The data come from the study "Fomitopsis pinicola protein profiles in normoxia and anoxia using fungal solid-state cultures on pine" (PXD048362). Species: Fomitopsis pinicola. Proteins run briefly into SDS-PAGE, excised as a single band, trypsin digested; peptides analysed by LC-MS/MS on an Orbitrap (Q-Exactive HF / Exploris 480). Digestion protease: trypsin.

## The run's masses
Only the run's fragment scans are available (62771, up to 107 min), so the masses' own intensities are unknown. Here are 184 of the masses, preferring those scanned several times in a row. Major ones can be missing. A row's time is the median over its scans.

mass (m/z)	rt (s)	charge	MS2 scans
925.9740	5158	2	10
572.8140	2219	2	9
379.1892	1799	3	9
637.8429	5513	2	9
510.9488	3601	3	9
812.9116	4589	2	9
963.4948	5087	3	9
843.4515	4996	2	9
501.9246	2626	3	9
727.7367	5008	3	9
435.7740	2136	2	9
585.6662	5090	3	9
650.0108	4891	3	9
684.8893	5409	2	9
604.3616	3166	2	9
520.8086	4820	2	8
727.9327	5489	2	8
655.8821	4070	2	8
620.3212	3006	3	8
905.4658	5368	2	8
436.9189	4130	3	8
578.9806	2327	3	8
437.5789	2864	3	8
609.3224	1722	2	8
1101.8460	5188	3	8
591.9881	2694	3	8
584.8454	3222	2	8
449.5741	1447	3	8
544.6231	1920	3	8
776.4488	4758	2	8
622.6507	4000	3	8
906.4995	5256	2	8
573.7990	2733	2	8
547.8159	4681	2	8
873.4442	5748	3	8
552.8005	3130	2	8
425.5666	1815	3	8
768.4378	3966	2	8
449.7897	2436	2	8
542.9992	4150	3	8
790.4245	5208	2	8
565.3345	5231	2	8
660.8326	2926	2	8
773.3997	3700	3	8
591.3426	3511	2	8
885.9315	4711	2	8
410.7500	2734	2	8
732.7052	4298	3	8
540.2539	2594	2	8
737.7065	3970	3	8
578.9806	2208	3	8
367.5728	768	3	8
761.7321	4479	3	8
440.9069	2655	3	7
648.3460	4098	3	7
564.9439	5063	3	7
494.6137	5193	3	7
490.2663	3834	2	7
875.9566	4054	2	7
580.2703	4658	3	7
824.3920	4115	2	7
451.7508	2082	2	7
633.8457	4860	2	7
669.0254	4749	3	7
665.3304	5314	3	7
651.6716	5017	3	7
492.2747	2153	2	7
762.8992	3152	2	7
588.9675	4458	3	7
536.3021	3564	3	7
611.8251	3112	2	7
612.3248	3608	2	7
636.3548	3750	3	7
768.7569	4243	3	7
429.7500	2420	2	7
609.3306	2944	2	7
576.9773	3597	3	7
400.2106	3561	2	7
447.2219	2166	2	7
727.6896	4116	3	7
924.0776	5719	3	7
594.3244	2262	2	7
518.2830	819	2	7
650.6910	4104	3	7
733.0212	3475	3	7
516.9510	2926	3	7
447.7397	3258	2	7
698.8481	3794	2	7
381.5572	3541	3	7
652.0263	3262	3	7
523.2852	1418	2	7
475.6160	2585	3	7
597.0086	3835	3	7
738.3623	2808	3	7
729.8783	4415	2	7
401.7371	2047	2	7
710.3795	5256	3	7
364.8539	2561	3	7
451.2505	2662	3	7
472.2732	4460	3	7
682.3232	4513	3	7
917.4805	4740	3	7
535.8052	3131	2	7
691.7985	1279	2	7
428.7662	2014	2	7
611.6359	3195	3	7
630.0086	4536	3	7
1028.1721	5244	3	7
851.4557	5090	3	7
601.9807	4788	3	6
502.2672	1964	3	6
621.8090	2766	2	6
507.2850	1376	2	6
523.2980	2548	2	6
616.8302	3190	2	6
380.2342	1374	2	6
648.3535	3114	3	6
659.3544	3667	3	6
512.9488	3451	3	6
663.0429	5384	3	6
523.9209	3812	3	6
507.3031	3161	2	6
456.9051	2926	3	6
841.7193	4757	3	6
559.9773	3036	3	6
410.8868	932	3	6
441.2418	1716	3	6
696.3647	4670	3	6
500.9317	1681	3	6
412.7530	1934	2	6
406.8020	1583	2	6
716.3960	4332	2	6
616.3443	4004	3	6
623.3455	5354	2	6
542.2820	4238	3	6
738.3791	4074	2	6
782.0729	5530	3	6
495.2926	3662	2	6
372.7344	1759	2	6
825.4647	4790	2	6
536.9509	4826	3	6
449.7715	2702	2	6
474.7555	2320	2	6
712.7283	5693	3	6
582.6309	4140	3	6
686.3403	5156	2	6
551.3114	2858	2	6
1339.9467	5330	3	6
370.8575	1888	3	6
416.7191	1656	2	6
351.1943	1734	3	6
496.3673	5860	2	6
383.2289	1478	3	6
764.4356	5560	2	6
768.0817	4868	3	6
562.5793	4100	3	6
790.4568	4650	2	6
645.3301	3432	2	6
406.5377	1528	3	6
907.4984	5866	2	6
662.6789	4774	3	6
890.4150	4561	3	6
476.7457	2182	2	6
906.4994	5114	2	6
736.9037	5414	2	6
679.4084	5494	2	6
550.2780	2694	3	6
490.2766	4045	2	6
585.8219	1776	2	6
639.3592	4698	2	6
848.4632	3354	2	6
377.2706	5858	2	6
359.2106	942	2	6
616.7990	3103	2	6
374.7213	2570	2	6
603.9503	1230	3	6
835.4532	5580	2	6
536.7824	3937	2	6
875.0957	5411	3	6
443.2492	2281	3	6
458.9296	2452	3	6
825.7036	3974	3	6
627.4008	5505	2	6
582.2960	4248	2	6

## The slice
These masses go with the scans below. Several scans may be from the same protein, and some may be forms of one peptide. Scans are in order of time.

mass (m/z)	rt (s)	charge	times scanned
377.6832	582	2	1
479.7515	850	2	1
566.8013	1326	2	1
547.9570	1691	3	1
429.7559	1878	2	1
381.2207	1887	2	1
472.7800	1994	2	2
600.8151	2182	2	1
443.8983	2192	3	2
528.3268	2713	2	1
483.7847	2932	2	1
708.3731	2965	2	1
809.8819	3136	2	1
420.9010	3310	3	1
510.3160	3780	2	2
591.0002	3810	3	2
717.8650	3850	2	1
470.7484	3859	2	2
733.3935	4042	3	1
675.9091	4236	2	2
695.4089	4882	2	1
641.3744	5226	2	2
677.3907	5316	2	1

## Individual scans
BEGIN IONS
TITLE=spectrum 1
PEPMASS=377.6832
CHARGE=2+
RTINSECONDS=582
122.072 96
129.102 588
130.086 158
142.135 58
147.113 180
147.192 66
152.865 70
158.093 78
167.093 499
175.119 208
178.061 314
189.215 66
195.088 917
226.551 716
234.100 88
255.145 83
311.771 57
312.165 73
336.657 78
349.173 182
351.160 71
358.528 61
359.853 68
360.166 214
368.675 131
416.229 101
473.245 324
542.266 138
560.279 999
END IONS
Peak identities: 175.119: y(1), 416.229: y(4), 473.245: y(5), 560.279: y(6), 349.173: y(7)^2, 195.088: b(2), 158.093: y(1)-17, 255.145: y(2)-17, 312.165: y(3)-17, 542.266: y(6)-18, 167.093: a(2), 368.675: p-18^2
Hits:
#1 GHSGSGPR, high, 99%
Source protein: Zn(2)-C6 fungal-type domain-containing protein (FOMPIDRAFT_132799, S8EK35, Fomitopsis schrenkii)

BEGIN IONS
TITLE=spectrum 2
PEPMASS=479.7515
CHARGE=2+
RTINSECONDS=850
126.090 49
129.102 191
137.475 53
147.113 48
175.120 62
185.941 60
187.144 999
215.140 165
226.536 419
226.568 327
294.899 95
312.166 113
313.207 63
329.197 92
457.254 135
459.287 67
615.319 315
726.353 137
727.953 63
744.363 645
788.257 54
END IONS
Peak identities: 175.120: y(1), 329.197: y(3), 457.254: y(5), 615.319: y(7), 744.363: y(8), 215.140: b(2), 312.166: y(3)-17, 726.353: y(8)-18, 187.144: a(2)
Hits:
#1 TIEGTGAPGR, high, 99%
Source protein: TOG domain-containing protein (FOMPIDRAFT_128315, S8DZQ3, Fomitopsis schrenkii)

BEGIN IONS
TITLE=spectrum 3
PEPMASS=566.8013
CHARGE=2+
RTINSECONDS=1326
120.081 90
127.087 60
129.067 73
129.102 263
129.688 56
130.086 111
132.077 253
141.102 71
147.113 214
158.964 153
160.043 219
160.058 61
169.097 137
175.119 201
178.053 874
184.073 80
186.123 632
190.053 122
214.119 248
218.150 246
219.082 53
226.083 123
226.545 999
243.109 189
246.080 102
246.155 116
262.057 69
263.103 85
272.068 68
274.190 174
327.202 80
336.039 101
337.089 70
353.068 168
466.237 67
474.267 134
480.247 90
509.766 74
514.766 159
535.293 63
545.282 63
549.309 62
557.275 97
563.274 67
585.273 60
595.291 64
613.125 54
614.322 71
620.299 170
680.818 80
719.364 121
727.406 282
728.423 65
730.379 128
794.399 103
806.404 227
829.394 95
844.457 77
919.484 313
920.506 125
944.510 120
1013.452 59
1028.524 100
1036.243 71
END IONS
Peak identities: 147.113: y(1), 563.274: y(5), 620.299: y(6), 719.364: y(7), 806.404: y(8), 919.484: y(9), 214.119: b(2), 327.202: b(3), 129.102: y(1)-18, 130.086: y(1)-17, 186.123: a(2)
Hits:
#1 NVLSVGNSQSK, high, 99%
Source protein: TOG domain-containing protein (FOMPIDRAFT_128315, S8DZQ3, Fomitopsis schrenkii)

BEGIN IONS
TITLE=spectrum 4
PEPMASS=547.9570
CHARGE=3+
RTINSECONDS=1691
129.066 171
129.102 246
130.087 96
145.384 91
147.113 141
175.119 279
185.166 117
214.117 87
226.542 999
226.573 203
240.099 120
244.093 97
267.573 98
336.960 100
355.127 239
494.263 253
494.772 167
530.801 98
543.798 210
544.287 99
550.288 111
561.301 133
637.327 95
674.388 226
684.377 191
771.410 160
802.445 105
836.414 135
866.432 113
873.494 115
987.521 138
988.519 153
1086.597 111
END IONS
Peak identities: 175.119: y(1), 561.301: y(4), 674.388: y(5), 802.445: y(6), 873.494: y(7), 987.521: y(8), 494.263: y(8)^2, 1086.597: y(9), 543.798: y(9)^2, 244.093: b(2), 355.127: b(3)-17, 637.327: b(6)-18, 988.519: y(8) iso1
Hits:
#1 QDQALVNAQLEKER, high, 99%
Source protein: TOG domain-containing protein (FOMPIDRAFT_128315, S8DZQ3, Fomitopsis schrenkii)

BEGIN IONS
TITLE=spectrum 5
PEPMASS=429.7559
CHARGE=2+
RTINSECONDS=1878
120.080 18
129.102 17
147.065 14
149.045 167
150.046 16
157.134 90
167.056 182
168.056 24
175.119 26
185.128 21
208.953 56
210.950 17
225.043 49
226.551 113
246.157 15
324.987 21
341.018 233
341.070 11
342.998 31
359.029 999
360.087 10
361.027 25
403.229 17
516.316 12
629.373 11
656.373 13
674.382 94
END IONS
Peak identities: 175.119: y(1), 403.229: y(3), 516.316: y(4), 674.382: y(6), 185.128: b(2), 656.373: y(6)-18, 157.134: a(2)
Hits:
#1 ALGTLVER, fairly high, 90%
Source protein: TOG domain-containing protein (FOMPIDRAFT_128315, S8DZQ3, Fomitopsis schrenkii)

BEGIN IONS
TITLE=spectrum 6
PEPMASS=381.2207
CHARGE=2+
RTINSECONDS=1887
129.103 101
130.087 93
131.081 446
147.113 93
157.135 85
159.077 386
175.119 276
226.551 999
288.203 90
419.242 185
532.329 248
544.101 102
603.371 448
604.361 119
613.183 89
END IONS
Peak identities: 175.119: y(1), 288.203: y(2), 419.242: y(3), 532.329: y(4), 603.371: y(5), 159.077: b(2), 131.081: a(2)
Hits:
#1 SAALMLR, high, 99%
Source protein: Isopropylmalate dehydrogenase-like domain-containing protein (FOMPIDRAFT_1022714, S8EHT9, Fomitopsis schrenkii)

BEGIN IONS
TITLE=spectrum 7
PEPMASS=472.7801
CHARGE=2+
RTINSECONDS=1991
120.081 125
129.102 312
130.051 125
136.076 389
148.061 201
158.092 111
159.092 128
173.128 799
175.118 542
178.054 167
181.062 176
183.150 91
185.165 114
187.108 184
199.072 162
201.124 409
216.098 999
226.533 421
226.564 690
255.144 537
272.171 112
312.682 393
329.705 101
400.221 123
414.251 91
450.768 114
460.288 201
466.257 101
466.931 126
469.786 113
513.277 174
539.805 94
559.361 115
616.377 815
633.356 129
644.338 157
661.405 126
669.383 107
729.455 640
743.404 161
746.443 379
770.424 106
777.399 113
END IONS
Peak identities: 175.118: y(1), 460.288: y(4), 559.361: y(5), 616.377: y(6), 729.455: y(7), 216.098: b(2), 158.092: y(1)-17, 199.072: b(2)-17
Hits:
#1 SQIGVATLR, high, 99%
Source protein: TOG domain-containing protein (FOMPIDRAFT_128315, S8DZQ3, Fomitopsis schrenkii)

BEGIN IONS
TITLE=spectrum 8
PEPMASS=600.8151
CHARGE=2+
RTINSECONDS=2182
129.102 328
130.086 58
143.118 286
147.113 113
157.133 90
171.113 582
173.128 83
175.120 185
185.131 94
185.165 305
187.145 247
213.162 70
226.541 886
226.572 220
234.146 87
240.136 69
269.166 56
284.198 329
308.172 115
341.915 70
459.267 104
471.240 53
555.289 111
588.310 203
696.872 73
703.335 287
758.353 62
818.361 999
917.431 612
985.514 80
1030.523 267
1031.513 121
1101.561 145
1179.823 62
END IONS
Peak identities: 175.120: y(1), 459.267: y(4), 588.310: y(5), 703.335: y(6), 818.361: y(7), 917.431: y(8), 1030.523: y(9), 1101.561: y(10), 171.113: b(2), 284.198: b(3), 143.118: a(2), 157.133: int(AL-28), 185.131: int(AL), 185.165: int(LV-28), 213.162: int(LV)
Hits:
#1 VALVDDEANVR, high, 99%
Source protein: TOG domain-containing protein (FOMPIDRAFT_128315, S8DZQ3, Fomitopsis schrenkii)

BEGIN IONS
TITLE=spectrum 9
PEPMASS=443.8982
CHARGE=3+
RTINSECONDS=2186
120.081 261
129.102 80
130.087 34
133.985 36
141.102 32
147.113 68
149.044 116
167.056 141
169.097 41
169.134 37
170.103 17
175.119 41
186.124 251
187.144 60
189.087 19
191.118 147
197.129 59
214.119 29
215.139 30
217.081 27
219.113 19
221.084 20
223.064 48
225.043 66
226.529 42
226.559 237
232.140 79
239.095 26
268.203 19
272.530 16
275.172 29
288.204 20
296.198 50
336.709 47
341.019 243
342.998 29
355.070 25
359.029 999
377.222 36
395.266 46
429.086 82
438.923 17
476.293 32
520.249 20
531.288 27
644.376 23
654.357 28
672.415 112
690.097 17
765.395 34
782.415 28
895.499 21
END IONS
Peak identities: 147.113: y(1), 275.172: y(3), 654.357: y(6), 782.415: y(7), 895.499: y(8), 219.113: b(2), 129.102: y(1)-18, 130.087: y(1)-17, 765.395: y(7)-17, 191.118: a(2), 120.081: imm(F)
Hits:
#1 AFDTLQEHIGAK, high, 99%
Source protein: TOG domain-containing protein (FOMPIDRAFT_128315, S8DZQ3, Fomitopsis schrenkii)

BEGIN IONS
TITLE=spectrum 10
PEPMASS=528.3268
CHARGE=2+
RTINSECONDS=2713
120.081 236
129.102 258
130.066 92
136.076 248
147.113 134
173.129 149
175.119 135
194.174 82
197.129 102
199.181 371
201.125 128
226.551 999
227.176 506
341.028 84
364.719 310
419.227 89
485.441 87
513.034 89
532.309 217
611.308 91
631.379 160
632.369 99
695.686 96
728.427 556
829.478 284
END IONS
Peak identities: 147.113: y(1), 419.227: y(4), 532.309: y(5), 631.379: y(6), 728.427: y(7), 364.719: y(7)^2, 829.478: y(8), 227.176: b(2), 129.102: y(1)-18, 201.125: y(2)-17, 199.181: a(2), 197.129: int(PV)
Hits:
#1 LLTPVLNSAK, high, 99%
Source protein: TOG domain-containing protein (FOMPIDRAFT_128315, S8DZQ3, Fomitopsis schrenkii)

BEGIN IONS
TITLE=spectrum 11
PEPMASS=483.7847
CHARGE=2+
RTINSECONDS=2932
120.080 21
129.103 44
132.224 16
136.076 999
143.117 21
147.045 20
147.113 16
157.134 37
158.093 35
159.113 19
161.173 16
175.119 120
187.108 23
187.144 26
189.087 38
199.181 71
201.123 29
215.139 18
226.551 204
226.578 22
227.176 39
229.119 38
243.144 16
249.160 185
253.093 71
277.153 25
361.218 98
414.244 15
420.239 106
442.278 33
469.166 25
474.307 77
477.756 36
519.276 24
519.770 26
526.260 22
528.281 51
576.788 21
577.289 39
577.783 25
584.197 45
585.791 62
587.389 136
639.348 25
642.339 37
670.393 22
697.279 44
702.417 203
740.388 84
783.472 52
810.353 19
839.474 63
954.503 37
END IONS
Peak identities: 175.119: y(1), 526.260: y(4), 639.348: y(5), 740.388: y(6), 227.176: b(2), 158.093: y(1)-17, 199.181: a(2), 136.076: imm(Y)
Hits:
#1 LLTLTYSR, fairly high, 95%
Source protein: TOG domain-containing protein (FOMPIDRAFT_128315, S8DZQ3, Fomitopsis schrenkii)

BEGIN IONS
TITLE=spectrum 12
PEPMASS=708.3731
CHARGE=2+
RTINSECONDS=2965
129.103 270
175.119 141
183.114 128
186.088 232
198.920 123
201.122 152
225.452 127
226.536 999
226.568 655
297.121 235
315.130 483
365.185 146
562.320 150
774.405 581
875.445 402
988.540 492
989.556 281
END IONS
Peak identities: 562.320: y(6), 774.405: y(8), 875.445: y(9), 988.540: y(10), 315.130: b(3), 129.103: y(1)-18, 297.121: b(3)-18, 186.088: int(GQ)
Hits:
#1 EGQILTPDLGGTSK, fairly high, 90%
Source protein: Isopropylmalate dehydrogenase-like domain-containing protein (FOMPIDRAFT_1022714, S8EHT9, Fomitopsis schrenkii)

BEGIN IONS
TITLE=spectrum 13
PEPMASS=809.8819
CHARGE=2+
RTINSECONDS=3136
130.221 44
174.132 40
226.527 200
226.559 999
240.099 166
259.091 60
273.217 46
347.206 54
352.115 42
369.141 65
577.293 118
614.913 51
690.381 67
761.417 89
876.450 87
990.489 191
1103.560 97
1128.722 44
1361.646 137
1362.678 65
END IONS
Peak identities: 347.206: y(3), 577.293: y(5), 690.381: y(6), 761.417: y(7), 876.450: y(8), 990.489: y(9), 1103.560: y(10), 1361.646: y(12), 240.099: b(2)-18, 369.141: b(3)-18, 259.091: int(EE)
Hits:
#1 EQEELNDAITEATR, high, 99%
Source protein: TOG domain-containing protein (FOMPIDRAFT_128315, S8DZQ3, Fomitopsis schrenkii)

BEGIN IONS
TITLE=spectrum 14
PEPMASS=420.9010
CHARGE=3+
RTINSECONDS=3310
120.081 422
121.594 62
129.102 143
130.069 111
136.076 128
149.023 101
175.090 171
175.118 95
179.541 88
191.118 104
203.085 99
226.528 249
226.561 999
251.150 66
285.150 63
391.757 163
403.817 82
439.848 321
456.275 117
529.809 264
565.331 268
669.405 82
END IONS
Peak identities: 175.118: y(1), 669.405: y(6), 391.757: y(7)^2, 456.275: y(8)^2, 529.809: y(9)^2, 565.331: y(10)^2, 203.085: b(2), 175.090: a(2), 120.081: imm(F)
Hits:
#1 MAFEIALGRPR, high, 99%
Source protein: Isopropylmalate dehydrogenase-like domain-containing protein (FOMPIDRAFT_1022714, S8EHT9, Fomitopsis schrenkii)

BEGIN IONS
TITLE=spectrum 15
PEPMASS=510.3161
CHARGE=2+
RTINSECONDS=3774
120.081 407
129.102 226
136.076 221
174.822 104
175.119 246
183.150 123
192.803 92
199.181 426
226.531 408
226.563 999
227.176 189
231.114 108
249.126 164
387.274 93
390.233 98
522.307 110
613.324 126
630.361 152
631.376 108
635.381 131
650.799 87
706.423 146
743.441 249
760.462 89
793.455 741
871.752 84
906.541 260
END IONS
Peak identities: 175.119: y(1), 522.307: y(4), 635.381: y(5), 706.423: y(6), 793.455: y(7), 906.541: y(8), 227.176: b(2), 199.181: a(2), 136.076: imm(Y)
Hits:
#1 ILSALYLAR, high, 99%
Source protein: TOG domain-containing protein (FOMPIDRAFT_128315, S8DZQ3, Fomitopsis schrenkii)

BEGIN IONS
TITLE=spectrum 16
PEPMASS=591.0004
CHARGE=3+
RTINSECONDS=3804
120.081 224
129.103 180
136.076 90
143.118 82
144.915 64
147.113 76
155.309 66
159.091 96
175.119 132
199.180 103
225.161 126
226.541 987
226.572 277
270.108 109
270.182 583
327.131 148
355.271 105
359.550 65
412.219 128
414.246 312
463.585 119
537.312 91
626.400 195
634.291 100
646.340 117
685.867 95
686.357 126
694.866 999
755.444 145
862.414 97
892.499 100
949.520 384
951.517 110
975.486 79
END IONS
Peak identities: 175.119: y(1), 414.246: y(4), 626.400: y(6), 755.444: y(7), 892.499: y(8), 949.520: y(9), 646.340: y(13)^2, 694.866: y(14)^2, 270.182: b(3), 685.867: y(14)-18^2, 686.357: y(14)-17^2, 129.103: a(2), 270.108: int(PGD), 327.131: int(PGDG)
Hits:
#1 VGLIPGDGIGHEVIPAAR, high, 99%
Source protein: Isopropylmalate dehydrogenase-like domain-containing protein (FOMPIDRAFT_1022714, S8EHT9, Fomitopsis schrenkii)

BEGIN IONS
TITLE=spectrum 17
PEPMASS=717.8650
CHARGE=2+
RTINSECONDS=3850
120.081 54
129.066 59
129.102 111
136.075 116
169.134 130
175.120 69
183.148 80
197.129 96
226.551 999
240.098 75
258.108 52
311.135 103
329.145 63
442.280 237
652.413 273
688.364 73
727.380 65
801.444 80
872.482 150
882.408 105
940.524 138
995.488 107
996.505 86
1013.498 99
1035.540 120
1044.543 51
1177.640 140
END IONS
Peak identities: 175.120: y(1), 688.364: y(6), 801.444: y(7), 872.482: y(8), 1035.540: y(9), 1177.640: y(11), 258.108: b(2), 329.145: b(3), 240.098: b(2)-18, 311.135: b(3)-18, 136.075: imm(Y)
Hits:
#1 EQAAYAIGDLVER, high, 99%
Source protein: TOG domain-containing protein (FOMPIDRAFT_128315, S8DZQ3, Fomitopsis schrenkii)
Likely also present: LAEQHFSSLPVSSNPIPLGR [z=3] - 442.280: y(4), 652.413: y(6), 940.524: y(9), 1013.498: b(9)

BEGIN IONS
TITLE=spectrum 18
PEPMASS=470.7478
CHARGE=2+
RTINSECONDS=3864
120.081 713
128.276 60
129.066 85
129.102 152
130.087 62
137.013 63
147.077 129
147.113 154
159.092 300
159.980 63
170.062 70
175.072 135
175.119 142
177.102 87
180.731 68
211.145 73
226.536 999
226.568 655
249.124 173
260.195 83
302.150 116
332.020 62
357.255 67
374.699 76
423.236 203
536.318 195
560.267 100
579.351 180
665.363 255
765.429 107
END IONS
Peak identities: 175.119: y(1), 423.236: y(3), 536.318: y(4), 665.363: y(5), 129.066: b(2), 120.081: imm(F)
Hits:
#1 AGFELFTR, high, 99%
Source protein: Isopropylmalate dehydrogenase-like domain-containing protein (FOMPIDRAFT_1022714, S8EHT9, Fomitopsis schrenkii)

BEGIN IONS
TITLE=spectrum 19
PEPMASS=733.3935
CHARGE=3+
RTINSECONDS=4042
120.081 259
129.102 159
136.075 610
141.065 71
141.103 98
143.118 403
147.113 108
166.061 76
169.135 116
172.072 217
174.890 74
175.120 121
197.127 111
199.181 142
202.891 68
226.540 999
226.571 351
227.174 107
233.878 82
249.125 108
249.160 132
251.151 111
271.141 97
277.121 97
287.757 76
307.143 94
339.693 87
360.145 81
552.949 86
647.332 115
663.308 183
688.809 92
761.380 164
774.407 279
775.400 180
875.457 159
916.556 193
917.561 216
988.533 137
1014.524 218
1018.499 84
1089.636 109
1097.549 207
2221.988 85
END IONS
Against scan 12, this peptide measures about 782.43 Da heavier. Shared peaks include scan 12's y(8), y(9) and y(10). Moved by the same mass: that scan's b(3) to 1097.549 (b(10) here).
Peak identities: 147.113: y(1), 774.407: y(8), 875.457: y(9), 988.533: y(10), 1014.524: y(19)^2, 1097.549: b(10), 129.102: y(1)-18, 143.118: a(2)
Hits:
#1 AVDEVIREGQILTPDLGGTSK, fairly high, 90%
Source protein: Isopropylmalate dehydrogenase-like domain-containing protein (FOMPIDRAFT_1022714, S8EHT9, Fomitopsis schrenkii)

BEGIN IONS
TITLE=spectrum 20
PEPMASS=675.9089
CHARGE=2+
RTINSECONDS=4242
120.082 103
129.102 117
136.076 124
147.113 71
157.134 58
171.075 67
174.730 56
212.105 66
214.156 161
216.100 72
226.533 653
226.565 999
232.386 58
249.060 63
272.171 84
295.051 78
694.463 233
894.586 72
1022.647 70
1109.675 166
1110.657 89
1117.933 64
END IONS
Peak identities: 272.171: y(2), 694.463: y(6), 894.586: y(8), 1022.647: y(9), 1109.675: y(10), 214.156: a(2)
Hits:
#1 QLSQSLPIVIPR, fairly high, 90%
Source protein: TOG domain-containing protein (FOMPIDRAFT_128315, S8DZQ3, Fomitopsis schrenkii)

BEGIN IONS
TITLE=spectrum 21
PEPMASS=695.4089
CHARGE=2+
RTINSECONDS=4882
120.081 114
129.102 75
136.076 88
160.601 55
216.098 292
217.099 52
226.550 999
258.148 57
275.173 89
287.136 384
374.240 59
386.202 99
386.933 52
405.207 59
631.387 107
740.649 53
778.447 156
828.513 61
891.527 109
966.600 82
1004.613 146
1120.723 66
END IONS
Peak identities: 275.173: y(2), 374.240: y(3), 631.387: y(6), 778.447: y(7), 891.527: y(8), 1004.613: y(9), 216.098: b(2), 287.136: b(3), 386.202: b(4), 129.102: y(1)-18, 258.148: y(2)-17, 120.081: imm(F)
Hits:
#1 TNAVLLFGSIVQK, high, 99%
Source protein: TOG domain-containing protein (FOMPIDRAFT_128315, S8DZQ3, Fomitopsis schrenkii)

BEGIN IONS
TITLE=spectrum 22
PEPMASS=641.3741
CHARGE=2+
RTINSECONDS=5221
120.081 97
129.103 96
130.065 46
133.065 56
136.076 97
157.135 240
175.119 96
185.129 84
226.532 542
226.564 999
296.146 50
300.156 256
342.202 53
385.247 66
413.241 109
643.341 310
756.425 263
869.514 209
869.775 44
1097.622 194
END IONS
Peak identities: 175.119: y(1), 643.341: y(5), 756.425: y(6), 869.514: y(7), 1097.622: y(9), 185.129: b(2), 300.156: b(3), 413.241: b(4), 157.135: a(2), 385.247: a(4), 342.202: int(IDL)
Hits:
#1 AIDLLLPELER, high, 99%
Source protein: TOG domain-containing protein (FOMPIDRAFT_128315, S8DZQ3, Fomitopsis schrenkii)

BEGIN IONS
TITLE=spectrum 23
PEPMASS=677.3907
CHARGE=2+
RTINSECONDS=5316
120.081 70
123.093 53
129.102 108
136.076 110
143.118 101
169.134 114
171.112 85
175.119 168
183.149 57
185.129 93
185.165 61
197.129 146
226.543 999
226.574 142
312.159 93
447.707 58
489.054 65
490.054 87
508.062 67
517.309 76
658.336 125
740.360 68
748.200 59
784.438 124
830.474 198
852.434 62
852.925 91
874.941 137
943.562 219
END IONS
Peak identities: 175.119: y(1), 517.309: y(5), 830.474: y(8), 943.562: y(9), 312.159: b(3)
Hits:
#1 VDPVIAELITGAR, fairly high, 90%
Source protein: TOG domain-containing protein (FOMPIDRAFT_128315, S8DZQ3, Fomitopsis schrenkii)

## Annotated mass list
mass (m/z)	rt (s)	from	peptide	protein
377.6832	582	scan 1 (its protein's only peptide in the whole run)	GHSGSGPR	Zn(2)-C6 fungal-type domain-containing protein (S8EK35) (rests on one peptide)
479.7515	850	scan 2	TIEGTGAPGR	TOG domain-containing protein (S8DZQ3)
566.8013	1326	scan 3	NVLSVGNSQSK	TOG domain-containing protein (S8DZQ3)
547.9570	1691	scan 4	QDQALVNAQLEKER	TOG domain-containing protein (S8DZQ3)
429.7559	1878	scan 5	ALGTLVER	TOG domain-containing protein (S8DZQ3)
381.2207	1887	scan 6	SAALMLR	Isopropylmalate dehydrogenase-like domain-containing protein (S8EHT9)
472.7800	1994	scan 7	SQIGVATLR	TOG domain-containing protein (S8DZQ3)
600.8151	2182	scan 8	VALVDDEANVR	TOG domain-containing protein (S8DZQ3)
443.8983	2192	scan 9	AFDTLQEHIGAK	TOG domain-containing protein (S8DZQ3)
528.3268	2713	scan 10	LLTPVLNSAK	TOG domain-containing protein (S8DZQ3)
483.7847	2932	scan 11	LLTLTYSR	TOG domain-containing protein (S8DZQ3)
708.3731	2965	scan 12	EGQILTPDLGGTSK	Isopropylmalate dehydrogenase-like domain-containing protein (S8EHT9)
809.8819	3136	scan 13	EQEELNDAITEATR	TOG domain-containing protein (S8DZQ3)
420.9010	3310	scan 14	MAFEIALGRPR	Isopropylmalate dehydrogenase-like domain-containing protein (S8EHT9)
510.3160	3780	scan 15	ILSALYLAR	TOG domain-containing protein (S8DZQ3)
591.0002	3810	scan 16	VGLIPGDGIGHEVIPAAR	Isopropylmalate dehydrogenase-like domain-containing protein (S8EHT9)
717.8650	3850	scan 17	EQAAYAIGDLVER	TOG domain-containing protein (S8DZQ3)
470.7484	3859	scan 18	AGFELFTR	Isopropylmalate dehydrogenase-like domain-containing protein (S8EHT9)
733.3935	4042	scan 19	AVDEVIREGQILTPDLGGTSK	Isopropylmalate dehydrogenase-like domain-containing protein (S8EHT9)
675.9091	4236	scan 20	QLSQSLPIVIPR	TOG domain-containing protein (S8DZQ3)
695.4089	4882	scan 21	TNAVLLFGSIVQK	TOG domain-containing protein (S8DZQ3)
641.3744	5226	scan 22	AIDLLLPELER	TOG domain-containing protein (S8DZQ3)
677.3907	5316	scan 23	VDPVIAELITGAR	TOG domain-containing protein (S8DZQ3)

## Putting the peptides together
- Scans 2, 3, 4, 5, 7, 8, 9, 10, 11, 13, 15, 17, 20, 21, 22 and 23: 16 peptides of TOG domain-containing protein (FOMPIDRAFT_128315, S8DZQ3, Fomitopsis schrenkii). These scans cover residues 89-96, 363-372, 380-392, 777-787, 893-906, 984-992, 1565-1576, 1713-1720, 1843-1853, 1917-1925, 2044-2054, 2060-2071, 2163-2176, 2277-2286, 2317-2329 and 2420-2432 of its 2588 residues.
- Scans 6, 12, 14, 16, 18 and 19: 6 peptides of Isopropylmalate dehydrogenase-like domain-containing protein (FOMPIDRAFT_1022714, S8EHT9, Fomitopsis schrenkii). These scans cover residues 14-31, 51-58, 170-180, 302-308 and 322-342 of its 354 residues.